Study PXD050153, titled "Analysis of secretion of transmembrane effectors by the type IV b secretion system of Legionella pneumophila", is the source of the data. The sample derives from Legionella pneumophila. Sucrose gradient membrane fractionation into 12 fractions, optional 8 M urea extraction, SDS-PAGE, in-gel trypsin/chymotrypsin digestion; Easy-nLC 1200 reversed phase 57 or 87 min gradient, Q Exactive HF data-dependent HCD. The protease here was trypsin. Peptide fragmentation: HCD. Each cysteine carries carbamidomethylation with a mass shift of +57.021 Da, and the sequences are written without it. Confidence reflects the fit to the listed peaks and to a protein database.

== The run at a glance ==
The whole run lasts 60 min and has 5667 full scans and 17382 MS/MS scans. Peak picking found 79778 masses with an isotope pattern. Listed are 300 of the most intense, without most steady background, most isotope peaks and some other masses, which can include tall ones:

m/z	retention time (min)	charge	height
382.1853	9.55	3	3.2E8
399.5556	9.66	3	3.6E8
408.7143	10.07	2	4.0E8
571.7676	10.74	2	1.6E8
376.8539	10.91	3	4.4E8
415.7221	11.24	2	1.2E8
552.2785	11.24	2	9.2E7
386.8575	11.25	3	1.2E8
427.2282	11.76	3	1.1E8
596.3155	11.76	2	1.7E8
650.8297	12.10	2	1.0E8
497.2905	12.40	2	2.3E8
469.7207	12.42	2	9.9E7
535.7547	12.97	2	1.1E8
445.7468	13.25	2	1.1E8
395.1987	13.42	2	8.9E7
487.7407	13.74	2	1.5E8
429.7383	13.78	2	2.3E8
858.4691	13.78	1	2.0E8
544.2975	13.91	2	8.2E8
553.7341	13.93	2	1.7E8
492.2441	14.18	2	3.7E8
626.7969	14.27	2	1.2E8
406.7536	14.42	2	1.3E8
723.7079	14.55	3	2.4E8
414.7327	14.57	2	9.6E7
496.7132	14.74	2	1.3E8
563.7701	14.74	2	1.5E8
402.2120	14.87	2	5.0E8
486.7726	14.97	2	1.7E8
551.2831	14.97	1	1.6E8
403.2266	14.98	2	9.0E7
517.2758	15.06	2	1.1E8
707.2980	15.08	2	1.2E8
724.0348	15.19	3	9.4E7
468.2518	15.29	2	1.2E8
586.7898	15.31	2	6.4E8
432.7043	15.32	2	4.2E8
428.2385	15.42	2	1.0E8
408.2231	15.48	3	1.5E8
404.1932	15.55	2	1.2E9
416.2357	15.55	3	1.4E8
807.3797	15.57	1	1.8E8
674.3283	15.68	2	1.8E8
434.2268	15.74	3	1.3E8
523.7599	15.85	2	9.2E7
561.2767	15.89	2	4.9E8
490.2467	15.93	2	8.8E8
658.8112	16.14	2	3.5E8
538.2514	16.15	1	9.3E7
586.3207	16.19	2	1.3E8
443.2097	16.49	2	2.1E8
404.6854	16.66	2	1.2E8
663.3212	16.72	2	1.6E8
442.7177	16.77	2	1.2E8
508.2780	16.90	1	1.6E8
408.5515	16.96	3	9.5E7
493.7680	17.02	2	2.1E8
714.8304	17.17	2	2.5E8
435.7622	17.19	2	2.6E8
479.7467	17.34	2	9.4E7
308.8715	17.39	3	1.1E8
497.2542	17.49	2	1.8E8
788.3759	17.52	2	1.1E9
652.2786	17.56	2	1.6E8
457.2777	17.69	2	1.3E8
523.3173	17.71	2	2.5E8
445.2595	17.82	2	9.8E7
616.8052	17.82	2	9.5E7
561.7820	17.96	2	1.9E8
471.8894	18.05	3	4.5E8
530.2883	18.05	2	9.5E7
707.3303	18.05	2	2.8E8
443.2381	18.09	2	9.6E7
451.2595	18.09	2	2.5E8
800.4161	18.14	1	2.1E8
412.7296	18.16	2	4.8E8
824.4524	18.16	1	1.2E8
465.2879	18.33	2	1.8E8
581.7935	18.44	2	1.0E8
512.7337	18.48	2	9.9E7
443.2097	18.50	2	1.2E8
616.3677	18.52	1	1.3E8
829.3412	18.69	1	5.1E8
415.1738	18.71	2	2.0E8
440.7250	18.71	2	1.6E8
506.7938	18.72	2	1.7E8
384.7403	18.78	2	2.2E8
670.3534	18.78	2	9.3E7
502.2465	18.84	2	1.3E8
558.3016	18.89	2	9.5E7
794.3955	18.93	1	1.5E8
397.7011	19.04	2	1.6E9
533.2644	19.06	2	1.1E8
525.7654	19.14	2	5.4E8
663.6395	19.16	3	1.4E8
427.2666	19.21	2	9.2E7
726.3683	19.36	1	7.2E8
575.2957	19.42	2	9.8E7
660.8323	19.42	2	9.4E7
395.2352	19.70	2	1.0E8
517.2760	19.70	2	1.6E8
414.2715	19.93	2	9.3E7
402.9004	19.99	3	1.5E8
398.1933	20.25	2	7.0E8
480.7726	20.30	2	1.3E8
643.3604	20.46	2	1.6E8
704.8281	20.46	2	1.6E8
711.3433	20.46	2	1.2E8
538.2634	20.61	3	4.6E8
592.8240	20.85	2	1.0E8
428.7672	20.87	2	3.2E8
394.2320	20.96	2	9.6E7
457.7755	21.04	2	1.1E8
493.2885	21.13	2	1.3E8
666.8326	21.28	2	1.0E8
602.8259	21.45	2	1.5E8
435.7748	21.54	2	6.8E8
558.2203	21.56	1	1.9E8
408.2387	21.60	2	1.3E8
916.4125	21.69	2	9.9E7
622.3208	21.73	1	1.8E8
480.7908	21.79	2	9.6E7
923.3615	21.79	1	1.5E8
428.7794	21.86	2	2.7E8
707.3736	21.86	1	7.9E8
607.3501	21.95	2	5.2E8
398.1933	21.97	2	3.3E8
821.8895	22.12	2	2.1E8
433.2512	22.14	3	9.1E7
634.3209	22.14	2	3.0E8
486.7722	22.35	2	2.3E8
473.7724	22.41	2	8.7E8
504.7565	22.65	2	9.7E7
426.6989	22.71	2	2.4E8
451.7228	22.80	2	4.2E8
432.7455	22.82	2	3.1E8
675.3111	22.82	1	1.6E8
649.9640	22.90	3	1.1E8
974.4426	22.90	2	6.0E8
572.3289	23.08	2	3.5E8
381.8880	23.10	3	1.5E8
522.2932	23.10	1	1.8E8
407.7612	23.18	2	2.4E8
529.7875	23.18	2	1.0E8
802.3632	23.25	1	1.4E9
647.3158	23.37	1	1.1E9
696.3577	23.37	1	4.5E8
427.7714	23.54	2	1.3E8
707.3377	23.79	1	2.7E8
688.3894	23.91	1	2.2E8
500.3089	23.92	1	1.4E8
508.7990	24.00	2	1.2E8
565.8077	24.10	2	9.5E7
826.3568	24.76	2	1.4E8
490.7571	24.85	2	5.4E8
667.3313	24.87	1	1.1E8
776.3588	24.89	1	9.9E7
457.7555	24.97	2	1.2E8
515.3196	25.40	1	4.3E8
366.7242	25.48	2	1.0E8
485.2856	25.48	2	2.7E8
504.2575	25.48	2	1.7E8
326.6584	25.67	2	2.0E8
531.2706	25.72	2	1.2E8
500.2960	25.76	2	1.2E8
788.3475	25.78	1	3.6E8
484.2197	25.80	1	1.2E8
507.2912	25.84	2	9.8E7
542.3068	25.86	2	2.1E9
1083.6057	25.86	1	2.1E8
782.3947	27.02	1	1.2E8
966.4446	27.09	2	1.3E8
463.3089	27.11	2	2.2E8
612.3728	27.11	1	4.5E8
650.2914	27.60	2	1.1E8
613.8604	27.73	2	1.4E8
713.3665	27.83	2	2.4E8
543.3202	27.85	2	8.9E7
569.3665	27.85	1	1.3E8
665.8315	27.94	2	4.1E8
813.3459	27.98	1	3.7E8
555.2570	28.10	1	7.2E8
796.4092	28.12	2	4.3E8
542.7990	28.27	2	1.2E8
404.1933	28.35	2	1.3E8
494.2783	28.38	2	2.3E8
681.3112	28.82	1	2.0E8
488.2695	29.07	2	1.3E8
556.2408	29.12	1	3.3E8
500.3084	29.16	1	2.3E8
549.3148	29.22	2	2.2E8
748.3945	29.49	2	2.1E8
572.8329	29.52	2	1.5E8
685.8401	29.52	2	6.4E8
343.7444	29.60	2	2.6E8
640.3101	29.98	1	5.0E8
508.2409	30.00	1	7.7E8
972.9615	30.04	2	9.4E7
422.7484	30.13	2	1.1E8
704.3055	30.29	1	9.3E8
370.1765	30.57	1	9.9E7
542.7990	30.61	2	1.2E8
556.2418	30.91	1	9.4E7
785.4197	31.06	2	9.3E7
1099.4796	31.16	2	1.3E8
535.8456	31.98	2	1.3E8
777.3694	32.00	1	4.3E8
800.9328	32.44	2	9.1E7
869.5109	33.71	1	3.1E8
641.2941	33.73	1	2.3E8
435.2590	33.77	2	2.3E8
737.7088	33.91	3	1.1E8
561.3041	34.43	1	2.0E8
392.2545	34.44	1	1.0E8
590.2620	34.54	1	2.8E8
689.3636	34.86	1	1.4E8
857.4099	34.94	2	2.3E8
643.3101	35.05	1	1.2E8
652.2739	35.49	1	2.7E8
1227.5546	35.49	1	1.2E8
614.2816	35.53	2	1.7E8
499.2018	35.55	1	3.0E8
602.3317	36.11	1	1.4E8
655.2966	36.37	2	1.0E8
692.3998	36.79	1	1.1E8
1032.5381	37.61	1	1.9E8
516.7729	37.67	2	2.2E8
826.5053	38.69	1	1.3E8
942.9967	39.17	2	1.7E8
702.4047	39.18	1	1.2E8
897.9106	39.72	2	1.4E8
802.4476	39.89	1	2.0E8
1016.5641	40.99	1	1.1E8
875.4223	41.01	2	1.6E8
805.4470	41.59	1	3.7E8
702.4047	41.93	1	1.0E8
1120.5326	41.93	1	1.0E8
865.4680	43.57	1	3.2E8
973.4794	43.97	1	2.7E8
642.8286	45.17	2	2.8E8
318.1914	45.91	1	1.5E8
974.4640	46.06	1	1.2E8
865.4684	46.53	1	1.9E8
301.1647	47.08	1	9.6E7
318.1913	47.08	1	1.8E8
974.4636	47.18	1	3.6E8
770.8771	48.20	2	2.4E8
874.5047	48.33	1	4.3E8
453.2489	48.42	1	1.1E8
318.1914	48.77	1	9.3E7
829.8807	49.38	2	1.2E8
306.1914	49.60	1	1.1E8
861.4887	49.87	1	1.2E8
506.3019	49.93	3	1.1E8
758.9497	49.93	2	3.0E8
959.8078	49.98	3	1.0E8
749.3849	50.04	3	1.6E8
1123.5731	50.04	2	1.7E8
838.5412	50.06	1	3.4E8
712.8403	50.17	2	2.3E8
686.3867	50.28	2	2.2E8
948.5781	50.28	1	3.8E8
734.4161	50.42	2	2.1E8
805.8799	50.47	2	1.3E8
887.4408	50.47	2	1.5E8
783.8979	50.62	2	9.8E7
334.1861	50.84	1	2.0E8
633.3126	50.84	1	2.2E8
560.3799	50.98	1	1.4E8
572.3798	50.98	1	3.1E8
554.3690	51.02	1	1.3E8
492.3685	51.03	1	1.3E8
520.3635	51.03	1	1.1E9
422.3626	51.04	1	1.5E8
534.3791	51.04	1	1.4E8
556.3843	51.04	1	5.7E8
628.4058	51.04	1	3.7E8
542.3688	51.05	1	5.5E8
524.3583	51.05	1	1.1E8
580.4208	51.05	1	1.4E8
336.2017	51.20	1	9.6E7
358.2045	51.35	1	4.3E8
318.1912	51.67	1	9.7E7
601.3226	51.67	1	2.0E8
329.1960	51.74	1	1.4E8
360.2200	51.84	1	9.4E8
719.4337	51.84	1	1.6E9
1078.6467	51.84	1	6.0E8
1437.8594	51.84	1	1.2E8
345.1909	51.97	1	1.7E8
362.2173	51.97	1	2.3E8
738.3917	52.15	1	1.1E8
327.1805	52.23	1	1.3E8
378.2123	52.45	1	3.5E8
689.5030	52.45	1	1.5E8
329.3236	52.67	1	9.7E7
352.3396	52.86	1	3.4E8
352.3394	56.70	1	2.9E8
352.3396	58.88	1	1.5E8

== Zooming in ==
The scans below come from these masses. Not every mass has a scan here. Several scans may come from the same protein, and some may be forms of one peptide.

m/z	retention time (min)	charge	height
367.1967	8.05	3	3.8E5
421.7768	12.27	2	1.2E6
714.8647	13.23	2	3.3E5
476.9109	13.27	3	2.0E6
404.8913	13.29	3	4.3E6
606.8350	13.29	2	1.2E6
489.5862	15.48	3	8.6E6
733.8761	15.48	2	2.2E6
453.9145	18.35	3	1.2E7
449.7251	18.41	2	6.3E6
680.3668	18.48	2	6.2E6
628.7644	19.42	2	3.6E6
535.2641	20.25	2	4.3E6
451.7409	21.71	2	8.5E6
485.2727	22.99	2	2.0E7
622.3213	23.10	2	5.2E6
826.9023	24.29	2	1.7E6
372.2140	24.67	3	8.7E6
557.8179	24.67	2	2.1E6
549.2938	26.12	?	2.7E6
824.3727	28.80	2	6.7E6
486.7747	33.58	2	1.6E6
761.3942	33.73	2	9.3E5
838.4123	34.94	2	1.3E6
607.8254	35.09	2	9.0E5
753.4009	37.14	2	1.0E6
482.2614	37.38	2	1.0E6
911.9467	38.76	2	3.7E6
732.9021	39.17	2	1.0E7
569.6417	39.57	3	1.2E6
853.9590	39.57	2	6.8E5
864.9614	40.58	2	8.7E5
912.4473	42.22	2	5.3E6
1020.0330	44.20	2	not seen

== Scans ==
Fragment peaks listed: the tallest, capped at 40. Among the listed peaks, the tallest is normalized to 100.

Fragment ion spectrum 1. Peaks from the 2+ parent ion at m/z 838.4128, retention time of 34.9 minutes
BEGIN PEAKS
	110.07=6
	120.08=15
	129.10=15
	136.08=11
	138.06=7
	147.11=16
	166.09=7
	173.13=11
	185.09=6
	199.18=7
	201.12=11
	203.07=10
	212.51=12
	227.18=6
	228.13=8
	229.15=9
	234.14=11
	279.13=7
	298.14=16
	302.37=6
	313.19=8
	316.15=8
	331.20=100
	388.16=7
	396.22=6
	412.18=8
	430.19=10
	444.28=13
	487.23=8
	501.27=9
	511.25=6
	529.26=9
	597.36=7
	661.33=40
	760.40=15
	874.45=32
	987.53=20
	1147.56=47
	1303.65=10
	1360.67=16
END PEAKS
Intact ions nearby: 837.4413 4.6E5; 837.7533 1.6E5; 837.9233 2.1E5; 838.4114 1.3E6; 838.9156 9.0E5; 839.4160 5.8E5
Annotated peaks: {"147.11": "y1 +K", "234.14": "y2 +S", "331.20": "y3 +P", "444.28": "y4 +I", "661.33": "y6 +GC", "760.40": "y7 +V", "874.45": "y8 +N", "987.53": "y9 +L", "1147.56": "y10 +C", "1303.65": "y12 +GV", "1360.67": "y13 +G", "203.07": "b2 +DS", "316.15": "b3 +L", "430.19": "b5 +GG", "529.26": "b6 +V", "129.10": "y1-H2O", "313.19": "y3-H2O", "298.14": "b3-H2O", "412.18": "b5-H2O", "511.25": "b6-H2O", "501.27": "a6", "173.13": "int SL-CO", "185.09": "int PS", "201.12": "int SL", "228.13": "int LN", "388.16": "int CLN", "487.23": "int VCLN"}
Likeliest peptide: DSLGGVCLNVGCIPSK
Assignment confidence: almost certain
From: Dihydrolipoyl dehydrogenase (lpdA, Q5ZVD8)

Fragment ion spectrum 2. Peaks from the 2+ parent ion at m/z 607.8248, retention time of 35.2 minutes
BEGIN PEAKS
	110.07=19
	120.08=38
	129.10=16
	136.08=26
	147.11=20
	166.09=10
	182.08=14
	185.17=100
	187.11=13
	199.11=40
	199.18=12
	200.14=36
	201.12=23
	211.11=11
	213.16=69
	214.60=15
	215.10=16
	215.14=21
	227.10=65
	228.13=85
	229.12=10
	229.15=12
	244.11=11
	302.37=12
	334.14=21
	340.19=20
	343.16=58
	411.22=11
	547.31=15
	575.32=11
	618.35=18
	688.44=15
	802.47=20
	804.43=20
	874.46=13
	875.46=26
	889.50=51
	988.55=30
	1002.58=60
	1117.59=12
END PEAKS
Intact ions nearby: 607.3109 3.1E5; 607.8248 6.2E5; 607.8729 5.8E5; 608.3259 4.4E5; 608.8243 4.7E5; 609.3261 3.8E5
Annotated peaks: {"147.11": "y1 +K", "547.31": "y5", "618.35": "y6 +A", "804.43": "y7 +W", "875.46": "y8 +A", "988.55": "y9 +L", "1117.59": "y10 +E", "227.10": "b2 +PE", "340.19": "b3 +L", "411.22": "b4 +A", "129.10": "y1-H2O", "199.11": "a2"}
Likeliest peptide: PELAWAGLTEK
Assignment confidence: almost certain
From: Dihydrolipoyl dehydrogenase (lpdA, Q5ZVD8)

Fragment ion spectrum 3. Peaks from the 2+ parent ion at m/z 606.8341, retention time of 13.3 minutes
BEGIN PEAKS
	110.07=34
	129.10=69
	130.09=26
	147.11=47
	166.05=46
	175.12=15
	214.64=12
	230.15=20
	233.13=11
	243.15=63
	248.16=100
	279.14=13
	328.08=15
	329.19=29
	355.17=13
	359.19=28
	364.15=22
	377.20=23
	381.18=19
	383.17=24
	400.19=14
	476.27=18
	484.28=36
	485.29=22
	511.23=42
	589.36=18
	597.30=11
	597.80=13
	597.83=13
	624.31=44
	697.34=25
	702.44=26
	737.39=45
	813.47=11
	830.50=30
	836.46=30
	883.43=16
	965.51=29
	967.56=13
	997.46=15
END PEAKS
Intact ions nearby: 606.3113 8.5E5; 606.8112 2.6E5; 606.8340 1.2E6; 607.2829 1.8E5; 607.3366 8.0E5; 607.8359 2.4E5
Annotated peaks: {"147.11": "y1 +K", "248.16": "y2 +T", "377.20": "y3 +E", "476.27": "y4 +V", "589.36": "y5 +I", "702.44": "y6 +I", "830.50": "y7 +Q", "967.56": "y8 +H", "484.28": "y8^2+", "383.17": "b4", "511.23": "b5 +Q", "624.31": "b6 +I", "737.39": "b7 +I", "836.46": "b8 +V", "965.51": "b9 +E", "129.10": "y1-H2O", "130.09": "y1-NH3", "230.15": "y2-H2O", "359.19": "y3-H2O", "813.47": "y7-NH3", "355.17": "a4", "597.83": "precursor-H2O^2+", "110.07": "imm H"}
Likeliest peptide: SGTHQIIVETK
Assignment confidence: about even
Also possible: SGTHQILVETK (about even)
Mass alone cannot separate the I and L versions.
From: Dihydrolipoyl dehydrogenase (lpdA, Q5ZVD8)

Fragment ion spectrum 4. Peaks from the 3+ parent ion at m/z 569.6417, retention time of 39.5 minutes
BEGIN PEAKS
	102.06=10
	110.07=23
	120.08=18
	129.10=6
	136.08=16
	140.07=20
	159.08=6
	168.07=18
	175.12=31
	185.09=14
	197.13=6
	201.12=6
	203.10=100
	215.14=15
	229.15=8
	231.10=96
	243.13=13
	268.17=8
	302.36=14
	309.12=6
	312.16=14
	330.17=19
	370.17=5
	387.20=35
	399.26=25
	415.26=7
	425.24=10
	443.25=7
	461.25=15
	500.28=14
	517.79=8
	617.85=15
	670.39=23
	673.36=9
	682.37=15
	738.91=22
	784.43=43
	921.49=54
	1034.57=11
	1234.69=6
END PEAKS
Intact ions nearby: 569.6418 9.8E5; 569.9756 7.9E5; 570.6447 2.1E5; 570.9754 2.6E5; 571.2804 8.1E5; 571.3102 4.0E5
Annotated peaks: {"175.12": "y1 +R", "387.20": "y3 +PD", "500.28": "y4 +L", "670.39": "y6 +GL", "784.43": "y7 +N", "921.49": "y8 +H", "461.25": "y8^2+", "1034.57": "y9 +I", "517.79": "y9^2+", "1234.69": "y11 +SL", "617.85": "y11^2+", "682.37": "y12^2+ +E", "738.91": "y13^2+ +I", "231.10": "b2 +TE", "370.17": "y3-NH3", "673.36": "y12-H2O^2+", "203.10": "a2", "201.12": "int SL", "215.14": "int EI-CO", "243.13": "int EI", "312.16": "int IES-H2O", "330.17": "int IES", "443.25": "int IESL", "102.06": "imm E", "110.07": "imm H"}
Likeliest peptide: TEIESLIHNGLLPDR
Assignment confidence: almost certain
From: Lpg0518 family Dot/Icm T4SS effector (JBJ86_08345, A0AAN5PJI3)

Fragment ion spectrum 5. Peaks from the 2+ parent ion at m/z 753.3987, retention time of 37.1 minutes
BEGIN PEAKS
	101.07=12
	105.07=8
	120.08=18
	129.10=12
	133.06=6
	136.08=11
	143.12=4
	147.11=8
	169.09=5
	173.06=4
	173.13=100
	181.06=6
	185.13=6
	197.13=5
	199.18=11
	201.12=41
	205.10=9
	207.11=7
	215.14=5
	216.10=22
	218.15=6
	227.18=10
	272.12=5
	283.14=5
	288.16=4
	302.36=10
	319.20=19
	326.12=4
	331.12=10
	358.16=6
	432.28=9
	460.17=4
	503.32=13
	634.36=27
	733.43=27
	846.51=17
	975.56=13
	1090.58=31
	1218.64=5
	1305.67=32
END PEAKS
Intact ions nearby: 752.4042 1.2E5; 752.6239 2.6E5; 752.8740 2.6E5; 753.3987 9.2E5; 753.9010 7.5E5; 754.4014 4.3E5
Annotated peaks: {"147.11": "y1 +K", "218.15": "y2 +A", "319.20": "y3 +T", "432.28": "y4 +I", "503.32": "y5 +A", "634.36": "y6 +M", "733.43": "y7 +V", "846.51": "y8 +L", "975.56": "y9 +E", "1090.58": "y10 +D", "1218.64": "y11 +Q", "1305.67": "y12 +S", "201.12": "b2 +TV", "288.16": "b3 +S", "129.10": "y1-H2O", "173.13": "a2", "185.13": "int AI", "197.13": "int IT-H2O", "215.14": "int IT", "216.10": "int SQ", "331.12": "int SQD", "358.16": "int DEL", "460.17": "int SQDE", "101.07": "imm Q"}
Likeliest peptide: TVSQDELVMAITAK
Assignment confidence: almost certain
From: Type 4a pilus biogenesis protein PilO (pilO, A0AAN5PI69)

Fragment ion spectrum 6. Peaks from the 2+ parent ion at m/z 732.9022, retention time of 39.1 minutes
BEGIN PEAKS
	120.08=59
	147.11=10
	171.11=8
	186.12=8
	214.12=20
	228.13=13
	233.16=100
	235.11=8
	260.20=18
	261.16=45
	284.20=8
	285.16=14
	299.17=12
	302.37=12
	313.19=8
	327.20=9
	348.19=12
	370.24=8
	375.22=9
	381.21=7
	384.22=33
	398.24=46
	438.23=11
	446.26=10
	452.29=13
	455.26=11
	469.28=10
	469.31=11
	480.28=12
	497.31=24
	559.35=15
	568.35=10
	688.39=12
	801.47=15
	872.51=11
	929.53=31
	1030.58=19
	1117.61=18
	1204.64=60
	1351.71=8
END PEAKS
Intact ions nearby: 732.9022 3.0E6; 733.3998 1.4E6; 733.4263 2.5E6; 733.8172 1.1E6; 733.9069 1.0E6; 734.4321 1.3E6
Annotated peaks: {"147.11": "y1 +K", "260.20": "y2 +I", "375.22": "y3 +D", "446.26": "y4 +A", "559.35": "y5 +L", "688.39": "y6 +E", "801.47": "y7 +L", "872.51": "y8 +A", "929.53": "y9 +G", "1030.58": "y10 +T", "1117.61": "y11 +S", "1204.64": "y12 +S", "1351.71": "y13 +F", "261.16": "b2 +IF", "348.19": "b3 +S", "233.16": "a2", "235.11": "int FS", "120.08": "imm F"}
Likeliest peptide: IFSSTGALELADIK
Assignment confidence: almost certain
From: Dihydrolipoyl dehydrogenase (lpdA, Q5ZVD8)

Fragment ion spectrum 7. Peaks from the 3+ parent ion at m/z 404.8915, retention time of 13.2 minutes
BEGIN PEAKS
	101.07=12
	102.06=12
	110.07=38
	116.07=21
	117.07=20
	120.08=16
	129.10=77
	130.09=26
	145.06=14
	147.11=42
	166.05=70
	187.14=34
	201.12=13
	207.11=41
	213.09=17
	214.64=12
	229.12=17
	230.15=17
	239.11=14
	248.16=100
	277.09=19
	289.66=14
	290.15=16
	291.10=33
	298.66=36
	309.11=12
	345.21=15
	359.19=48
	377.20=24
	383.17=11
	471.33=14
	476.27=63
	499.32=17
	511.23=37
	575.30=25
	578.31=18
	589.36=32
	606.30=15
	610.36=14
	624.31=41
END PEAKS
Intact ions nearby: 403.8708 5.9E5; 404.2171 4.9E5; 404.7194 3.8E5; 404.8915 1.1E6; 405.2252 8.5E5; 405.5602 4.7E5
Annotated peaks: {"147.11": "y1 +K", "248.16": "y2 +T", "377.20": "y3 +E", "476.27": "y4 +V", "589.36": "y5 +I", "145.06": "b2 +SG", "383.17": "b4 +TH", "511.23": "b5 +Q", "624.31": "b6 +I", "129.10": "y1-H2O", "130.09": "y1-NH3", "230.15": "y2-H2O", "116.07": "y2-NH3^2+", "359.19": "y3-H2O", "606.30": "b6-H2O", "117.07": "a2", "201.12": "int VE-CO", "229.12": "int VE", "239.11": "int TH", "101.07": "imm Q", "102.06": "imm E", "110.07": "imm H"}
Likeliest peptide: SGTHQIIVETK
Assignment confidence: about even
Also possible: SGTHQILVETK (about even)
Mass alone cannot separate the I and L versions.
From: Dihydrolipoyl dehydrogenase (lpdA, Q5ZVD8)

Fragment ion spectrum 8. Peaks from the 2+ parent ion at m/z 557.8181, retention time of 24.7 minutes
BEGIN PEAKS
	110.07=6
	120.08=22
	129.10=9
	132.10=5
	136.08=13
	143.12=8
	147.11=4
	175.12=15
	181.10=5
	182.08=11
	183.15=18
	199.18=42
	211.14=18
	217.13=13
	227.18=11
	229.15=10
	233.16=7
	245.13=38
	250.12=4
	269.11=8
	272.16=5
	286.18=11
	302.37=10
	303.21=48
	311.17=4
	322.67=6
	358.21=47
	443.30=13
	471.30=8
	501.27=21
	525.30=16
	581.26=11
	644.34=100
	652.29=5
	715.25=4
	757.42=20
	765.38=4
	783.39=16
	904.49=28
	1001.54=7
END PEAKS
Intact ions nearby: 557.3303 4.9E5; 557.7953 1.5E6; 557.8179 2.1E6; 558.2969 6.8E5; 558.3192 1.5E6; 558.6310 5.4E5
Annotated peaks: {"175.12": "y1 +R", "303.21": "y2 +K", "644.34": "y5 +PED", "322.67": "y5^2+", "757.42": "y6 +I", "904.49": "y7 +F", "1001.54": "y8 +P", "501.27": "y8^2+", "211.14": "b2 +LP", "358.21": "b3 +F", "471.30": "b4 +I", "183.15": "a2", "443.30": "a4", "217.13": "int PF-CO", "245.13": "int PF", "120.08": "imm F"}
Likeliest peptide: LPFIPEDKR
Assignment confidence: almost certain
From: Dihydrolipoyl dehydrogenase (lpdA, Q5ZVD8)

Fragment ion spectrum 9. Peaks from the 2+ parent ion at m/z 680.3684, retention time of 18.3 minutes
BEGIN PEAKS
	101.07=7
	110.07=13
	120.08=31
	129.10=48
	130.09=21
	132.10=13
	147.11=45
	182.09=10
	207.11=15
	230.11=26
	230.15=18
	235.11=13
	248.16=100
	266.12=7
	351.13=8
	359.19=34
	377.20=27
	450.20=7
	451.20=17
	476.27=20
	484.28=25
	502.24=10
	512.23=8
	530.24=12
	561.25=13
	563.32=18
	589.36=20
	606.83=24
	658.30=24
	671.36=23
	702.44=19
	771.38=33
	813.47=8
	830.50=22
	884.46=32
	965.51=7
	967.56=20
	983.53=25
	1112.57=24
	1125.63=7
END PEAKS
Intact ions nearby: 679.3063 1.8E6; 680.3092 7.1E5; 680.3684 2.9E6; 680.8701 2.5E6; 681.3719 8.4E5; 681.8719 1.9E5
Annotated peaks: {"147.11": "y1 +K", "248.16": "y2 +T", "377.20": "y3 +E", "476.27": "y4 +V", "589.36": "y5 +I", "702.44": "y6 +I", "830.50": "y7 +Q", "967.56": "y8 +H", "484.28": "y8^2+", "1125.63": "y10 +GT", "563.32": "y10^2+", "606.83": "y11^2+ +S", "235.11": "b2 +FS", "530.24": "b5 +GTH", "658.30": "b6 +Q", "771.38": "b7 +I", "884.46": "b8 +I", "983.53": "b9 +V", "1112.57": "b10 +E", "129.10": "y1-H2O", "130.09": "y1-NH3", "230.15": "y2-H2O", "359.19": "y3-H2O", "813.47": "y7-NH3", "512.23": "b5-H2O", "965.51": "b9-H2O", "207.11": "a2", "502.24": "a5", "671.36": "precursor-H2O^2+", "266.12": "int HQ", "101.07": "imm Q", "110.07": "imm H", "120.08": "imm F"}
Likeliest peptide: FSGTHQIIVETK
Assignment confidence: about even
Also possible: FSGTHQILVETK (about even)
Mass alone cannot separate the I and L versions.
From: Dihydrolipoyl dehydrogenase (lpdA, Q5ZVD8)

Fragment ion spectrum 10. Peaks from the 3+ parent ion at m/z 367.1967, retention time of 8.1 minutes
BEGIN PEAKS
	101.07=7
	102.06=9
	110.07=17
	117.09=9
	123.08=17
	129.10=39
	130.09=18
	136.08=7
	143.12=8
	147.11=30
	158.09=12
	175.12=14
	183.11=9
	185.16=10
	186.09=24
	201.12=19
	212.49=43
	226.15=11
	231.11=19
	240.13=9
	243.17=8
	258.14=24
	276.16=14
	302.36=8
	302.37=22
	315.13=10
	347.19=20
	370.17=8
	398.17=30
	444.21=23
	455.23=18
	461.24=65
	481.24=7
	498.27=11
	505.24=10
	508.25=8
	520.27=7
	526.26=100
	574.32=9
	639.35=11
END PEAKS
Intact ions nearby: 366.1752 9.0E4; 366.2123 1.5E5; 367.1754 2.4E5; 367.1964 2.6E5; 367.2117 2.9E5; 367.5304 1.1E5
Annotated peaks: {"147.11": "y1 +K", "276.16": "y2 +E", "347.19": "y3 +A", "461.24": "y4 +N", "574.32": "y5 +I", "226.15": "b2 +KP", "455.23": "b5 +N(deam)GG", "526.26": "b6 +A", "639.35": "b7 +I", "129.10": "y1-H2O", "130.09": "y1-NH3", "258.14": "y2-H2O", "444.21": "y4-NH3", "508.25": "b6-H2O", "498.27": "a6", "158.09": "int NA-CO", "186.09": "int NA", "315.13": "int NAE", "398.17": "int PN(deam)GGA", "102.06": "imm E"}
Likeliest peptide: KPN(deam)GGAINAEK
Assignment confidence: highly likely
From: Dihydrolipoyl dehydrogenase (lpdA, Q5ZVD8)

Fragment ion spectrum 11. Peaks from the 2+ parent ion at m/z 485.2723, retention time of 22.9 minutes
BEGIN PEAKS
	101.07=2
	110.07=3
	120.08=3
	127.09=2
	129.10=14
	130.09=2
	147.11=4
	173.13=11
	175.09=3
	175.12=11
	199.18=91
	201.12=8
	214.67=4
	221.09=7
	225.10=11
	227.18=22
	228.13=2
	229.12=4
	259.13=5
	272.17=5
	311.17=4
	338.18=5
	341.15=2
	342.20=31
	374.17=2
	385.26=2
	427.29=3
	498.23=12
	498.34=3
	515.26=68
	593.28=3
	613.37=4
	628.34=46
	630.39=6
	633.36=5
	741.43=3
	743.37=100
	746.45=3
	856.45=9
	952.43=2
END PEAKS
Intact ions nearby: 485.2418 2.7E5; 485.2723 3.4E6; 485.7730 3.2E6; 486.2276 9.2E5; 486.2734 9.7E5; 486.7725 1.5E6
Annotated peaks: {"175.12": "y1 +R", "515.26": "y4 +PNE", "628.34": "y5 +I", "743.37": "y6 +D", "856.45": "y7 +I", "227.18": "b2 +LI", "342.20": "b3 +D", "498.23": "y4-NH3", "199.18": "a2", "201.12": "int ID-CO", "229.12": "int ID", "341.15": "int PNE"}
Likeliest peptide: LIDIPNER
Assignment confidence: almost certain
From: Glycosyltransferase family 4 protein (JBK99_12560, A0AAN2RQ32)

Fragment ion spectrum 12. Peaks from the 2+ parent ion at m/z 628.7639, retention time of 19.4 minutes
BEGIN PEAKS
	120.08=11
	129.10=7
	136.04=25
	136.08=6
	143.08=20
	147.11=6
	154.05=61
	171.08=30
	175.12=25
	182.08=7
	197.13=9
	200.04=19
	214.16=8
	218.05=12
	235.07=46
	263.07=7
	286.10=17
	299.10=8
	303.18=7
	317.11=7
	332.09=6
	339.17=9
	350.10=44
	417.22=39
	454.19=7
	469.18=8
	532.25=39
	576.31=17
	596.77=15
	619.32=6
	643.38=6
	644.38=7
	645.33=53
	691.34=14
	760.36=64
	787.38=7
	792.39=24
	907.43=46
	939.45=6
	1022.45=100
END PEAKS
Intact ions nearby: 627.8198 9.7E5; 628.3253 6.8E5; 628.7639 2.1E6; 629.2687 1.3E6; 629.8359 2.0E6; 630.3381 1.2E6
Annotated peaks: {"175.12": "y1 +R", "303.18": "y2 +Q", "417.22": "y3 +N", "532.25": "y4 +D", "645.33": "y5 +L", "760.36": "y6 +D", "907.43": "y7 +F", "1022.45": "y8 +D", "235.07": "b2 +SM(ox)", "350.10": "b3 +D", "171.08": "b2-CH4SO", "286.10": "b3-CH4SO", "332.09": "b3-H2O", "596.77": "precursor-CH4SO^2+", "263.07": "int M(ox)D", "120.08": "imm F"}
Likeliest peptide: SM(ox)DFDLDNQR
Assignment confidence: almost certain
From: Flagellar L-ring protein (flgH, Q5ZW65)

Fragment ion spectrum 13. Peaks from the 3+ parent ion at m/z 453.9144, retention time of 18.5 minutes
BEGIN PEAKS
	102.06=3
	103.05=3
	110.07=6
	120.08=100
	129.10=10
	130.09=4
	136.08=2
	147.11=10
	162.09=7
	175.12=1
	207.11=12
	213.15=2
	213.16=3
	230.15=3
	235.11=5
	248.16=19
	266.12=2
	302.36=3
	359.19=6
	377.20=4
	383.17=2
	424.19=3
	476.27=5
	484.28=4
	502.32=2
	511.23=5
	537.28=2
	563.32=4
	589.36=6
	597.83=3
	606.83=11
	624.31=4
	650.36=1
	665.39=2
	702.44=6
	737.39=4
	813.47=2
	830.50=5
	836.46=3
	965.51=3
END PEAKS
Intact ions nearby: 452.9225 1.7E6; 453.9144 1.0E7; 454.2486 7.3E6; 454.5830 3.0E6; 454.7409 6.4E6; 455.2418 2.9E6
Annotated peaks: {"147.11": "y1 +K", "248.16": "y2 +T", "377.20": "y3 +E", "476.27": "y4 +V", "589.36": "y5 +I", "702.44": "y6 +I", "830.50": "y7 +Q", "484.28": "y8^2+ +H", "563.32": "y10^2+ +GT", "606.83": "y11^2+ +S", "235.11": "b2 +FS", "129.10": "y1-H2O", "130.09": "y1-NH3", "230.15": "y2-H2O", "359.19": "y3-H2O", "813.47": "y7-NH3", "597.83": "y11-H2O^2+", "207.11": "a2", "266.12": "int HQ", "383.17": "int SGTH", "424.19": "int GTHQ", "102.06": "imm E", "110.07": "imm H", "120.08": "imm F"}
Likeliest peptide: FSGTHQIIVETK
Assignment confidence: about even
Also possible: FSGTHQILVETK (about even)
Mass alone cannot separate the I and L versions.
From: Dihydrolipoyl dehydrogenase (lpdA, Q5ZVD8)

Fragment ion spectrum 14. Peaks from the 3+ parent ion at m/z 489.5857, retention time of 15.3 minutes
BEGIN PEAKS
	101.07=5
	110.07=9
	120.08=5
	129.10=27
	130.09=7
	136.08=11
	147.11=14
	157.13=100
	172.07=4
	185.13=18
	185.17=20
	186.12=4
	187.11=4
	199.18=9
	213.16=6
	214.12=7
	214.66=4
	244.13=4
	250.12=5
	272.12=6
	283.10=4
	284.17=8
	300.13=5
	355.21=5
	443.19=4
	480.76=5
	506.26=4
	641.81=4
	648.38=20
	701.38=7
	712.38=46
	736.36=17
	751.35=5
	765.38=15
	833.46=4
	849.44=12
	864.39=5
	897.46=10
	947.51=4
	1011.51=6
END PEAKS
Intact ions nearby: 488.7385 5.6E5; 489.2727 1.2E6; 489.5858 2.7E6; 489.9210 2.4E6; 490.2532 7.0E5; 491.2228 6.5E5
Annotated peaks: {"147.11": "y1 +K", "284.17": "y2 +H", "355.21": "y3 +A", "712.38": "y6 +PM(ox)L", "897.46": "y8 +GQ", "1011.51": "y9 +N", "506.26": "y9^2+", "641.81": "y12^2+ +GDV", "185.13": "b2 +AI", "129.10": "y1-H2O", "130.09": "y1-NH3", "648.38": "y6-CH4SO", "833.46": "y8-CH4SO", "947.51": "y9-CH4SO", "157.13": "a2", "172.07": "int NG", "186.12": "int VN-CO", "214.12": "int VN", "272.12": "int GDV", "300.13": "int NGQ", "101.07": "imm Q", "110.07": "imm H"}
Likeliest peptide: AIGDVNGQPM(ox)LAHK
Assignment confidence: almost certain
From: Dihydrolipoyl dehydrogenase (lpdA, Q5ZVD8)

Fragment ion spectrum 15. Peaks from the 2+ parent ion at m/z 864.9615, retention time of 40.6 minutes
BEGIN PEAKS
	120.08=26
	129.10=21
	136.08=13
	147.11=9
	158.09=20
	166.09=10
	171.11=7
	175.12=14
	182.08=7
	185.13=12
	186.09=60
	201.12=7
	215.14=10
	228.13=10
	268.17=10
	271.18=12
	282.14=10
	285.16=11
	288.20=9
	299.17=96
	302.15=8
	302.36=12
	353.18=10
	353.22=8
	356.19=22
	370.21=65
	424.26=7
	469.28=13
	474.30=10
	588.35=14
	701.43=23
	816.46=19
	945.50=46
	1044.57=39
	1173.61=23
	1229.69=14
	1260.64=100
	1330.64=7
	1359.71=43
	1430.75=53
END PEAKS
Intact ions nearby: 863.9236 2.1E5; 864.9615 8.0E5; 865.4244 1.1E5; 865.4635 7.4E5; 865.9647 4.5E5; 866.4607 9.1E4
Annotated peaks: {"175.12": "y1 +R", "288.20": "y2 +I", "474.30": "y4 +SV", "588.35": "y5 +N", "701.43": "y6 +L", "816.46": "y7 +D", "945.50": "y8 +E", "1044.57": "y9 +V", "1173.61": "y10 +E", "1260.64": "y11 +S", "1359.71": "y12 +V", "1430.75": "y13 +A", "186.09": "b2 +NA", "299.17": "b3 +I", "370.21": "b4 +A", "469.28": "b5 +V", "282.14": "b3-NH3", "353.18": "b4-NH3", "158.09": "a2", "271.18": "a3", "171.11": "int AV", "185.13": "int AI", "228.13": "int LN"}
Likeliest peptide: NAIAVSEVEDLNSVIR
Assignment confidence: almost certain
From: Phospholipase (NCTC12000_00639, A0A378K5C4)

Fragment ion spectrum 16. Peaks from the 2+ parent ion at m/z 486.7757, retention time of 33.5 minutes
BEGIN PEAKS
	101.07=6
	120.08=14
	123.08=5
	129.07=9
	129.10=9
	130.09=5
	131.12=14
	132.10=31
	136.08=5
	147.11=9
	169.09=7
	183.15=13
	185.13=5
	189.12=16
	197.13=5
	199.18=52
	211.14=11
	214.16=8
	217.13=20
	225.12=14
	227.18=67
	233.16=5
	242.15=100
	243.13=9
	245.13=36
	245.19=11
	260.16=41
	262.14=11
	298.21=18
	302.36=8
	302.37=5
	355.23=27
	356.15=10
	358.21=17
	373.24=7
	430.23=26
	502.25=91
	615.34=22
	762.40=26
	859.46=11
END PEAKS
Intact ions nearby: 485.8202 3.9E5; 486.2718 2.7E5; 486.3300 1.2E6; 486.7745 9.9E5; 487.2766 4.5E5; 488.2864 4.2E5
Relative to scan 8, the neutral mass is about 142.08 Da lighter. Recurring here: scan 8's b2 and b3. Moved by the same mass, divided by the ion's charge: scan 8's y5 to 502.25 (y4 here), y6 to 615.34 (y5 here), y7 to 762.40 (y6 here), y8 to 859.46 (y7 here), y8^2+ to 430.23 (y7^2+ here).
Annotated peaks: {"147.11": "y1 +K", "262.14": "y2 +D", "502.25": "y4 +PE(me)", "615.34": "y5 +I", "762.40": "y6 +F", "859.46": "y7 +P", "430.23": "y7^2+", "211.14": "b2 +LP", "358.21": "b3 +F", "129.10": "y1-H2O", "130.09": "y1-NH3", "183.15": "a2", "356.15": "int PE(me)D", "120.08": "imm F"}
Likeliest peptide: LPFIPE(me)DK
Assignment confidence: highly likely
From: Dihydrolipoyl dehydrogenase (lpdA, Q5ZVD8)

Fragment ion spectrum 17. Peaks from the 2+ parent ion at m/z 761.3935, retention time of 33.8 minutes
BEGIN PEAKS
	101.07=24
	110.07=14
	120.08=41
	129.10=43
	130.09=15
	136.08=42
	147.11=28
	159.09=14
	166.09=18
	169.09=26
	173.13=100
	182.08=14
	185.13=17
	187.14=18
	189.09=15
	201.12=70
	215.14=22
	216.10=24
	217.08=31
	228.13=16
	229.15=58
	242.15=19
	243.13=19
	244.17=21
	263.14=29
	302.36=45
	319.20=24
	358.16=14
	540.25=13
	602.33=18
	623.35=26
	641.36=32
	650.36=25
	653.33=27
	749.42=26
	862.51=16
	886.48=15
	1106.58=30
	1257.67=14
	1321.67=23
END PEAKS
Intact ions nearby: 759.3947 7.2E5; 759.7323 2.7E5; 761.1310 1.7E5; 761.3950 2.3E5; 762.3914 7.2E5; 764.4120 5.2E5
Compared with scan 5, the neutral mass is about 15.99 Da heavier. The peaks in common include scan 5's b2, y1 and y3. Shifted by that mass: scan 5's y6 to 650.36, y7 to 749.42, y8 to 862.51, y10 to 1106.58, y12 to 1321.67.
Annotated peaks: {"147.11": "y1 +K", "319.20": "y3 +TA", "650.36": "y6 +M(ox)AI", "749.42": "y7 +V", "862.51": "y8 +L", "1106.58": "y10 +DE", "1321.67": "y12 +SQ", "201.12": "b2 +TV", "129.10": "y1-H2O", "130.09": "y1-NH3", "1257.67": "y12-CH4SO", "173.13": "a2", "358.16": "int DEL", "101.07": "imm Q"}
Likeliest peptide: TVSQDELVM(ox)AITAK
Assignment confidence: almost certain
From: Type 4a pilus biogenesis protein PilO (pilO, A0AAN5PI69)

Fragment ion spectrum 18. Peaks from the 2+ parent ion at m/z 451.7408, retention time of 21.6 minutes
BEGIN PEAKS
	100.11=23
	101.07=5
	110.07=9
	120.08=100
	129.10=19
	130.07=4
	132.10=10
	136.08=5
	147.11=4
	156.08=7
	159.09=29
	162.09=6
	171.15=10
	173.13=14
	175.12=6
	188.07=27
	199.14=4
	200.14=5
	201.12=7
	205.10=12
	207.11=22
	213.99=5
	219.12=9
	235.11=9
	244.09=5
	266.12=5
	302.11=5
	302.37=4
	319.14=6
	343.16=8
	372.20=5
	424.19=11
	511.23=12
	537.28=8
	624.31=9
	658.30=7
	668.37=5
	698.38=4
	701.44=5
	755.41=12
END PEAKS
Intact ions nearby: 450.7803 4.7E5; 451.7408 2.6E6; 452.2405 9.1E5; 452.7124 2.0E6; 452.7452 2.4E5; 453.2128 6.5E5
Annotated peaks: {"132.10": "y1 +I", "668.37": "y6", "755.41": "y7 +S", "235.11": "b2 +FS", "658.30": "b6", "207.11": "a2", "424.19": "int GTHQ", "101.07": "imm Q", "110.07": "imm H", "120.08": "imm F"}
Likeliest peptide: FSGTHQII
Assignment confidence: less likely
Also possible: FSGTHQIL (less likely)
Mass alone cannot separate the I and L versions.
From: Dihydrolipoyl dehydrogenase (lpdA, Q5ZVD8), if the peptide is right

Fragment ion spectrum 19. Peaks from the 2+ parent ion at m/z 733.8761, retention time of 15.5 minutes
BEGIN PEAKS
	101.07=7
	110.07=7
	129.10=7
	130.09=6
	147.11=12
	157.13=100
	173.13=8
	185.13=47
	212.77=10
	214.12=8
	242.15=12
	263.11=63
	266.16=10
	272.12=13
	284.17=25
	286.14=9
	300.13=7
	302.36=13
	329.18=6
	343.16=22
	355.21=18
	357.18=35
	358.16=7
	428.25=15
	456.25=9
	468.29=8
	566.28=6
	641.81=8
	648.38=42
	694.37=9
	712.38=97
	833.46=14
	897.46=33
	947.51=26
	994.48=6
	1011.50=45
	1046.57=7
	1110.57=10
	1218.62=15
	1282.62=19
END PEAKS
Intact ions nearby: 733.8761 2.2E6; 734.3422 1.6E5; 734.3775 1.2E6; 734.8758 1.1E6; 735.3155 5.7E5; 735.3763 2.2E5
The same neutral mass as scan 14, in a different charge state and at about the same time. Recurring here: that scan's b2, y1, y2, y3, y6, y8, y9 and y12^2+.
Annotated peaks: {"147.11": "y1 +K", "284.17": "y2 +H", "355.21": "y3 +A", "468.29": "y4 +L", "712.38": "y6 +PM(ox)", "897.46": "y8 +GQ", "1011.50": "y9 +N", "1110.57": "y10 +V", "1282.62": "y12 +GD", "641.81": "y12^2+", "185.13": "b2 +AI", "242.15": "b3 +G", "357.18": "b4 +D", "456.25": "b5 +V", "129.10": "y1-H2O", "130.09": "y1-NH3", "266.16": "y2-H2O", "648.38": "y6-CH4SO", "833.46": "y8-CH4SO", "947.51": "y9-CH4SO", "994.48": "y9-NH3", "1046.57": "y10-CH4SO", "1218.62": "y12-CH4SO", "157.13": "a2", "329.18": "a4", "428.25": "a5", "214.12": "int VN", "272.12": "int GDV", "286.14": "int IGD", "300.13": "int NGQ", "566.28": "int PM(ox)LAH", "101.07": "imm Q", "110.07": "imm H"}
Likeliest peptide: AIGDVNGQPM(ox)LAHK
Assignment confidence: almost certain
From: Dihydrolipoyl dehydrogenase (lpdA, Q5ZVD8)

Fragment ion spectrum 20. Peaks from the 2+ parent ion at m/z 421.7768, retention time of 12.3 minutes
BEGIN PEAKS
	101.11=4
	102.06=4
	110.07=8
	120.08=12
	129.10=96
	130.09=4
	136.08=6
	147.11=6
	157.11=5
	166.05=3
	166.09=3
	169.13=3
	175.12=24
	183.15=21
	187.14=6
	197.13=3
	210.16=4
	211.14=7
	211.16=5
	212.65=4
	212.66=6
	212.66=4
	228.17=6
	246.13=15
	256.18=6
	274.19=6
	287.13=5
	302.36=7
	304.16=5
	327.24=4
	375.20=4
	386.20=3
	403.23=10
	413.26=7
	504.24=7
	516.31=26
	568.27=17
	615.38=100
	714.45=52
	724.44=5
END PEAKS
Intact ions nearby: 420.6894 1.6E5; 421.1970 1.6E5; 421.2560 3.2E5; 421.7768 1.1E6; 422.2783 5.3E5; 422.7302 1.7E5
Annotated peaks: {"175.12": "y1 +R", "304.16": "y2 +E", "403.23": "y3 +V", "516.31": "y4 +L", "615.38": "y5 +V", "714.45": "y6 +V", "228.17": "b2 +KV", "327.24": "b3 +V", "157.11": "y1-H2O", "287.13": "y2-NH3", "386.20": "y3-NH3", "210.16": "b2-H2O", "211.14": "b2-NH3", "101.11": "a1", "413.26": "precursor-NH3^2+", "102.06": "imm E"}
Likeliest peptide: KVVLVER
Assignment confidence: almost certain
From: Dihydrolipoyl dehydrogenase (lpdA, Q5ZVD8)

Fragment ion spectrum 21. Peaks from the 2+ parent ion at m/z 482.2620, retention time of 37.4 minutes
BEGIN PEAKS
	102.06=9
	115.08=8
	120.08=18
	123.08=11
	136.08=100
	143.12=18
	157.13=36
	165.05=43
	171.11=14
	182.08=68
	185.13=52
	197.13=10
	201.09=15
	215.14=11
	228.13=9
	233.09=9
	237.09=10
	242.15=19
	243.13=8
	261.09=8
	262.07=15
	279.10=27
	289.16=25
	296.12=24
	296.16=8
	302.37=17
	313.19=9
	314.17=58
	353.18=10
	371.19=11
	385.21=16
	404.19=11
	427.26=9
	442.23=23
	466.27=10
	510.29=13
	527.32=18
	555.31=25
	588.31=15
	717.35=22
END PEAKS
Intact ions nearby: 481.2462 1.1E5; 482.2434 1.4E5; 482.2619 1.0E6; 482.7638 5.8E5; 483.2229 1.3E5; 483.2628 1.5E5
Annotated peaks: none made
Likeliest peptide: unidentified

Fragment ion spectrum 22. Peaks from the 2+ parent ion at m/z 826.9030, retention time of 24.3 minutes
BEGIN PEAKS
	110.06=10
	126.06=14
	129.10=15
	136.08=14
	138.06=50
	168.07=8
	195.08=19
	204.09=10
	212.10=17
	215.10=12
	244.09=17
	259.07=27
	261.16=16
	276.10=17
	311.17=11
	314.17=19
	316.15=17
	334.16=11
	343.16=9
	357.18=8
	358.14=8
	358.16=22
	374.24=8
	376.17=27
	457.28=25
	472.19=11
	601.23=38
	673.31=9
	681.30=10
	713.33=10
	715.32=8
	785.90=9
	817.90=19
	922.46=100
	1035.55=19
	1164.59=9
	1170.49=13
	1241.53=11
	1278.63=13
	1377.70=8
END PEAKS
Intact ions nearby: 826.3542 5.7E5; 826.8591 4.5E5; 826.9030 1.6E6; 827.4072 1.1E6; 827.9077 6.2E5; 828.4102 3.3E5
Annotated peaks: {"261.16": "y2 +NK", "374.24": "y3 +L", "922.46": "y8", "1035.55": "y9 +L", "1164.59": "y10 +E", "1278.63": "y11 +N", "1377.70": "y12 +V", "276.10": "b2 +QM(ox)", "129.10": "y1-H2O", "212.10": "b2-CH4SO", "259.07": "b2-NH3", "311.17": "b3-CH4SO", "358.14": "b3-NH3", "472.19": "b4-NH3", "601.23": "b5-NH3", "713.33": "b6-H2O", "817.90": "precursor-H2O^2+", "244.09": "int NE", "343.16": "int VNE", "357.18": "int NEL", "136.08": "imm Y"}
Likeliest peptide: QM(ox)VNELPSSNYLNK
Assignment confidence: almost certain
From: Lpg0518 family Dot/Icm T4SS effector (JBJ86_08345, A0AAN5PJI3)

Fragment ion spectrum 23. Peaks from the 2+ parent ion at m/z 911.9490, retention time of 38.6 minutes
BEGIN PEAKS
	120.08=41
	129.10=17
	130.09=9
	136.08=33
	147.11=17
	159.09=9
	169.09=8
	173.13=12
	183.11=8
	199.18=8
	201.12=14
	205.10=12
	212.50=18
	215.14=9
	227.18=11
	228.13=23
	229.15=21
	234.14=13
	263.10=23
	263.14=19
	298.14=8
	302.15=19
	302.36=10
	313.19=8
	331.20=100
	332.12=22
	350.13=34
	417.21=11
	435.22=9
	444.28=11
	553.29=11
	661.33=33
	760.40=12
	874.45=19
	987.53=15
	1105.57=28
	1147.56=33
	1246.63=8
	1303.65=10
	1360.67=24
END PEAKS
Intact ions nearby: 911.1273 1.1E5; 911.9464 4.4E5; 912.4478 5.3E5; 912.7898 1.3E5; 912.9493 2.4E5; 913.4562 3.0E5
Compared with scan 1, this peptide measures about 147.07 Da heavier. Recurring here: scan 1's y4, y6, y7, y8, y9, y10, y12 and y13. Shifted by that mass: that scan's b2 to 350.13 (b3 here).
Annotated peaks: {"147.11": "y1 +K", "234.14": "y2 +S", "331.20": "y3 +P", "444.28": "y4 +I", "661.33": "y6 +GC", "760.40": "y7 +V", "874.45": "y8 +N", "987.53": "y9 +L", "1147.56": "y10 +C", "1246.63": "y11 +V", "1303.65": "y12 +G", "1360.67": "y13 +G", "263.10": "b2 +FD", "350.13": "b3 +S", "129.10": "y1-H2O", "130.09": "y1-NH3", "313.19": "y3-H2O", "332.12": "b3-H2O", "173.13": "int SL-CO", "183.11": "int SL-H2O", "201.12": "int SL", "228.13": "int LN", "120.08": "imm F"}
Likeliest peptide: FDSLGGVCLNVGCIPSK
Assignment confidence: almost certain
From: Dihydrolipoyl dehydrogenase (lpdA, Q5ZVD8)

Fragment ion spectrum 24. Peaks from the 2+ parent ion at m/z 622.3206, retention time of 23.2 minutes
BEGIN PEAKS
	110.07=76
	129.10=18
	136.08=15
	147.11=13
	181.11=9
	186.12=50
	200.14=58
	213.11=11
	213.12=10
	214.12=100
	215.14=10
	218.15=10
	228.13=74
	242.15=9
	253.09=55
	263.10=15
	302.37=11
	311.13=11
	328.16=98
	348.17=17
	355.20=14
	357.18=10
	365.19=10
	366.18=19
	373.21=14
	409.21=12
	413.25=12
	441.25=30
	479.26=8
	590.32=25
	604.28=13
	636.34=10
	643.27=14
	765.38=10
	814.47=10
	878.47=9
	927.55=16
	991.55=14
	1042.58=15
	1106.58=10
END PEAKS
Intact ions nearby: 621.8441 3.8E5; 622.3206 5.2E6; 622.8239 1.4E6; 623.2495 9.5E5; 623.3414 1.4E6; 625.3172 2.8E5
Annotated peaks: {"147.11": "y1 +K", "218.15": "y2 +A", "365.19": "y3 +M(ox)", "636.34": "y6 +TGL", "765.38": "y7 +E", "878.47": "y8 +L", "991.55": "y9 +L", "1106.58": "y10 +D", "253.09": "b2 +HD", "366.18": "b3 +L", "479.26": "b4 +L", "129.10": "y1-H2O", "200.14": "y2-H2O", "814.47": "y8-CH4SO", "927.55": "y9-CH4SO", "1042.58": "y10-CH4SO", "348.17": "b3-H2O", "590.32": "precursor-CH4SO^2+", "110.07": "imm H"}
Likeliest peptide: HDLLETGLM(ox)AK
Assignment confidence: almost certain
From: Lpg0518 family Dot/Icm T4SS effector (JBJ86_08345, A0AAN5PJI3)

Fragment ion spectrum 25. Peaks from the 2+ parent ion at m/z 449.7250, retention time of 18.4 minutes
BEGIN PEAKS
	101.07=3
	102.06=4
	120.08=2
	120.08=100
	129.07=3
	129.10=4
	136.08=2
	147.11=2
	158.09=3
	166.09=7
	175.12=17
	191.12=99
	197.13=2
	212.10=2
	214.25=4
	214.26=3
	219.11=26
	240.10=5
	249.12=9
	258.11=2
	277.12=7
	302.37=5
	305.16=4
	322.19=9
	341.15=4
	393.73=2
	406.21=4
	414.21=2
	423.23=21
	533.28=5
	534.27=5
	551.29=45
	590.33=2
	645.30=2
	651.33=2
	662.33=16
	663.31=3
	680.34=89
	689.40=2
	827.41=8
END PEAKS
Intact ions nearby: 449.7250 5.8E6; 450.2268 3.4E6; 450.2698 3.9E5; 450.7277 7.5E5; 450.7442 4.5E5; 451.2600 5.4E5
Annotated peaks: {"175.12": "y1 +R", "322.19": "y2 +F", "423.23": "y3 +T", "551.29": "y4 +Q", "680.34": "y5 +E", "827.41": "y6 +F", "414.21": "y6^2+", "219.11": "b2 +AF", "158.09": "y1-NH3", "305.16": "y2-NH3", "406.21": "y3-NH3", "533.28": "y4-H2O", "534.27": "y4-NH3", "662.33": "y5-H2O", "663.31": "y5-NH3", "191.12": "a2", "240.10": "int EQ-H2O", "249.12": "int TF", "258.11": "int EQ", "277.12": "int FE", "101.07": "imm Q", "102.06": "imm E", "120.08": "imm F"}
Likeliest peptide: AFEQTFR
Assignment confidence: almost certain
From: Hsp20 family protein (JBJ86_10465, A0AAN5PHZ3)

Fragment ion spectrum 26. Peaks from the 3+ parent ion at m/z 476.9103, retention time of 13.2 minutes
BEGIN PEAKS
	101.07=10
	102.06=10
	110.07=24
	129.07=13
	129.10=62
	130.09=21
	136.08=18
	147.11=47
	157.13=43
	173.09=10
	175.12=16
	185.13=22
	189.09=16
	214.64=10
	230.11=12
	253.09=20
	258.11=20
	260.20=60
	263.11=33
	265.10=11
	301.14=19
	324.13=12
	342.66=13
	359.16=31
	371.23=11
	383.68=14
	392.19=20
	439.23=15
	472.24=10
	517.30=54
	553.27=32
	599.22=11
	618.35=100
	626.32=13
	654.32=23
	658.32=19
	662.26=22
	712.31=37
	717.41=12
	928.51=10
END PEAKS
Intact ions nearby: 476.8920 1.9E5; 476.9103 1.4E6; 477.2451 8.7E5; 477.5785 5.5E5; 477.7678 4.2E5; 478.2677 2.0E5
Annotated peaks: {"147.11": "y1 +K", "260.20": "y2 +I", "517.30": "y5 +GAE", "618.35": "y6 +T", "717.41": "y7 +V", "658.32": "y12^2+", "185.13": "b2 +LA", "712.31": "b6", "129.10": "y1-H2O", "130.09": "y1-NH3", "371.23": "y3-H2O", "928.51": "y9-CH4SO", "626.32": "y12-CH4SO^2+", "157.13": "a2", "129.07": "int GA", "230.11": "int TGA", "253.09": "int DH", "258.11": "int GAE", "324.13": "int ADH", "359.16": "int TGAE", "101.07": "imm Q", "102.06": "imm E", "110.07": "imm H"}
Likeliest peptide: LADHM(ox)QVTGAEIK
Assignment confidence: almost certain
From: Hsp20 family protein (JBJ86_10465, A0AAN5PHZ3)

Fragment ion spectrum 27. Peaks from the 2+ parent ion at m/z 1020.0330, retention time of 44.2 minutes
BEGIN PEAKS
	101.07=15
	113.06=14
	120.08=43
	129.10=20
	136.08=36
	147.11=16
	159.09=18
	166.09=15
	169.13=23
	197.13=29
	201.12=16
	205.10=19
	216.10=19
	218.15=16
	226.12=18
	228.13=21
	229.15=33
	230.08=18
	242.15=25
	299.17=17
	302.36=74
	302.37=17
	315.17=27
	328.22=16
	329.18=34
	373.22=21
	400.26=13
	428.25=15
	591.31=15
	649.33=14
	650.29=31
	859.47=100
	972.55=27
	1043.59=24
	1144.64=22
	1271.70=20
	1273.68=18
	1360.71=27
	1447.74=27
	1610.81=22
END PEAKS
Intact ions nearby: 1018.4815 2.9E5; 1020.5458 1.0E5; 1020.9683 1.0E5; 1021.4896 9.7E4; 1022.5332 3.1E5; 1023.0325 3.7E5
Annotated peaks: {"373.22": "y3 +TPR", "649.33": "y5 +FE", "859.47": "y7 +PL", "972.55": "y8 +L", "1043.59": "y9 +A", "1144.64": "y10 +T", "1273.68": "y11 +E", "1360.71": "y12 +S", "1447.74": "y13 +S", "1610.81": "y14 +Y", "315.17": "b4", "428.25": "b5 +I", "591.31": "b6 +Y", "226.12": "b3-H2O", "400.26": "a5", "216.10": "int SGA", "242.15": "int GAI", "329.18": "int SGAI", "120.08": "imm F", "136.08": "imm Y"}
Likeliest peptide: VSGAIYSSETALPLFETPR with an M+1 precursor
Assignment confidence: almost certain
From: Flagellar L-ring protein (flgH, Q5ZW65)

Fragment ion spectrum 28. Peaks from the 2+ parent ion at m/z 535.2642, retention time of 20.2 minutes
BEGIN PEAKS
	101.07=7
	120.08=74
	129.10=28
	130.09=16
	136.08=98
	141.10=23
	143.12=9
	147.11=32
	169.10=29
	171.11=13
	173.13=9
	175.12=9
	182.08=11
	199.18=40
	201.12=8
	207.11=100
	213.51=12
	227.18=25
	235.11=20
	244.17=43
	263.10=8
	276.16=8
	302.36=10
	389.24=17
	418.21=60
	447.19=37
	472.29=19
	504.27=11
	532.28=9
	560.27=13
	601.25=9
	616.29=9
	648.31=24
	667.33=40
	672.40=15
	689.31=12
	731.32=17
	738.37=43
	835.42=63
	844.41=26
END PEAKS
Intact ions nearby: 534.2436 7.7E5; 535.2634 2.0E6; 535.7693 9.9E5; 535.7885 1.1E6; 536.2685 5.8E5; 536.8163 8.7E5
Annotated peaks: {"147.11": "y1 +K", "276.16": "y2 +E", "389.24": "y3 +I", "504.27": "y4 +D", "667.33": "y5 +Y", "738.37": "y6 +A", "835.42": "y7 +P", "418.21": "y7^2+", "235.11": "b2 +AY", "129.10": "y1-H2O", "130.09": "y1-NH3", "207.11": "a2", "141.10": "int PA-CO", "169.10": "int PA", "447.19": "int PAYD", "560.27": "int PAYDI", "689.31": "int PAYDIE", "136.08": "imm Y"}
Likeliest peptide: AYPAYDIEK
Assignment confidence: almost certain
From: Hsp20 family protein (JBJ86_10465, A0AAN5PHZ3)

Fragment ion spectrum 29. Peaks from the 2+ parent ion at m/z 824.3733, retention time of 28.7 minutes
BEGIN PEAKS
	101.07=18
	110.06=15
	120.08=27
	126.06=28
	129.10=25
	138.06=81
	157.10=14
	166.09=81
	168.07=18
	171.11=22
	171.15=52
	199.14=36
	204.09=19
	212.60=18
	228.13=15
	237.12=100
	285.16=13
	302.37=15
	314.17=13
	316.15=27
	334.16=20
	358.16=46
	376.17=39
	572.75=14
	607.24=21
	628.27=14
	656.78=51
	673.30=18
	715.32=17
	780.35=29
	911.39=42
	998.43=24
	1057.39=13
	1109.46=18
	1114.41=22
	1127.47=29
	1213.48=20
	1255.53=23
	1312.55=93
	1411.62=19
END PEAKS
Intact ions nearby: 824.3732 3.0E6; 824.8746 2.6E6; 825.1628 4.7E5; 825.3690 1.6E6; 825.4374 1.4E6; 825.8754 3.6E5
Annotated peaks: {"166.09": "y1 +F", "237.12": "y2 +A", "199.14": "b2 +VV", "314.17": "b3 +D", "780.35": "b7", "911.39": "b8 +M", "998.43": "b9 +S", "1127.47": "b10 +E", "1255.53": "b11 +Q", "628.27": "b11^2+", "1312.55": "b12 +G", "656.78": "b12^2+", "1411.62": "b13 +V", "1109.46": "b10-H2O", "171.15": "a2", "129.10": "int GV-CO", "157.10": "int GV", "171.11": "int VA", "228.13": "int GVA", "285.16": "int QGV", "101.07": "imm Q", "120.08": "imm F"}
Likeliest peptide: VVDEAHEMSEQGVAF
Assignment confidence: almost certain
From: Dihydrolipoyl dehydrogenase (lpdA, Q5ZVD8)

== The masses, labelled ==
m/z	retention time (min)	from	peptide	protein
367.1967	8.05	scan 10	KPN(deam)GGAINAEK	lpdA
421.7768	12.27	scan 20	KVVLVER	lpdA
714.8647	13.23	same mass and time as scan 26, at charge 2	LADHM(ox)QVTGAEIK	Hsp20 family protein (A0AAN5PHZ3)
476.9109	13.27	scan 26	LADHM(ox)QVTGAEIK	Hsp20 family protein (A0AAN5PHZ3)
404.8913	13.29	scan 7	SGTHQIIVETK (I or L uncertain)	lpdA
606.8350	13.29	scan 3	SGTHQIIVETK (I or L uncertain)	lpdA
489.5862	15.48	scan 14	AIGDVNGQPM(ox)LAHK	lpdA
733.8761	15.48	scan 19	AIGDVNGQPM(ox)LAHK	lpdA
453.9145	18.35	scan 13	FSGTHQIIVETK (I or L uncertain)	lpdA
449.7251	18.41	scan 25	AFEQTFR	Hsp20 family protein (A0AAN5PHZ3)
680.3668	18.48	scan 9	FSGTHQIIVETK (I or L uncertain)	lpdA
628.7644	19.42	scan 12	SM(ox)DFDLDNQR	flgH
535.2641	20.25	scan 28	AYPAYDIEK	Hsp20 family protein (A0AAN5PHZ3)
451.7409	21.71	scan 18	FSGTHQII (only a guess)	lpdA, if the peptide is right
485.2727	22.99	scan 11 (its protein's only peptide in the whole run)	LIDIPNER	Glycosyltransferase family 4 protein (A0AAN2RQ32) (rests on one peptide)
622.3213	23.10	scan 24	HDLLETGLM(ox)AK	Lpg0518 family Dot/Icm T4SS effector (A0AAN5PJI3)
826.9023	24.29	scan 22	QM(ox)VNELPSSNYLNK	Lpg0518 family Dot/Icm T4SS effector (A0AAN5PJI3)
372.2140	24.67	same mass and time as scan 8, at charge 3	LPFIPEDKR	lpdA
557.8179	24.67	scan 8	LPFIPEDKR	lpdA
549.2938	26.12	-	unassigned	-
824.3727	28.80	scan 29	VVDEAHEMSEQGVAF	lpdA
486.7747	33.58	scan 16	LPFIPE(me)DK	lpdA
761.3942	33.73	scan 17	TVSQDELVM(ox)AITAK	pilO
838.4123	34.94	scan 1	DSLGGVCLNVGCIPSK	lpdA
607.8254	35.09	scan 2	PELAWAGLTEK	lpdA
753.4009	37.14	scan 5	TVSQDELVMAITAK	pilO
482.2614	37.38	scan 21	unassigned	-
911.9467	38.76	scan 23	FDSLGGVCLNVGCIPSK	lpdA
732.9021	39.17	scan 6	IFSSTGALELADIK	lpdA
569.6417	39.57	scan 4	TEIESLIHNGLLPDR	Lpg0518 family Dot/Icm T4SS effector (A0AAN5PJI3)
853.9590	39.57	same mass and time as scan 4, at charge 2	TEIESLIHNGLLPDR	Lpg0518 family Dot/Icm T4SS effector (A0AAN5PJI3)
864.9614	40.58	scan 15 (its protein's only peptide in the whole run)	NAIAVSEVEDLNSVIR	Phospholipase (A0A378K5C4) (rests on one peptide)
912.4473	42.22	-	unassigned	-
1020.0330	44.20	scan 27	VSGAIYSSETALPLFETPR with an M+1 precursor	flgH

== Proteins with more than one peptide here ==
- Scans 1, 2, 3, 6, 7, 8, 9, 10, 13, 14, 16, 19, 20, 23 and 29: 12 peptides of Dihydrolipoyl dehydrogenase (lpdA, Q5ZVD8). These scans cover residues 36-59, 67-81, 124-135, 157-179, 279-289, 315-328 and 360-370 of its 479 residues. Scan 18 may belong here too.
- Scans 4, 22 and 24: 3 peptides of Lpg0518 family Dot/Icm T4SS effector (JBJ86_08345, A0AAN5PJI3). These scans cover residues 6-20, 130-140 and 149-162 of its 282 residues.
- Scans 12 and 27: 2 peptides of Flagellar L-ring protein (flgH, Q5ZW65). These scans cover residues 49-67 and 118-127 of its 230 residues.
- Scans 25, 26 and 28: 3 peptides of Hsp20 family protein (JBJ86_10465, A0AAN5PHZ3). These scans cover residues 46-54 and 108-127 of its 175 residues.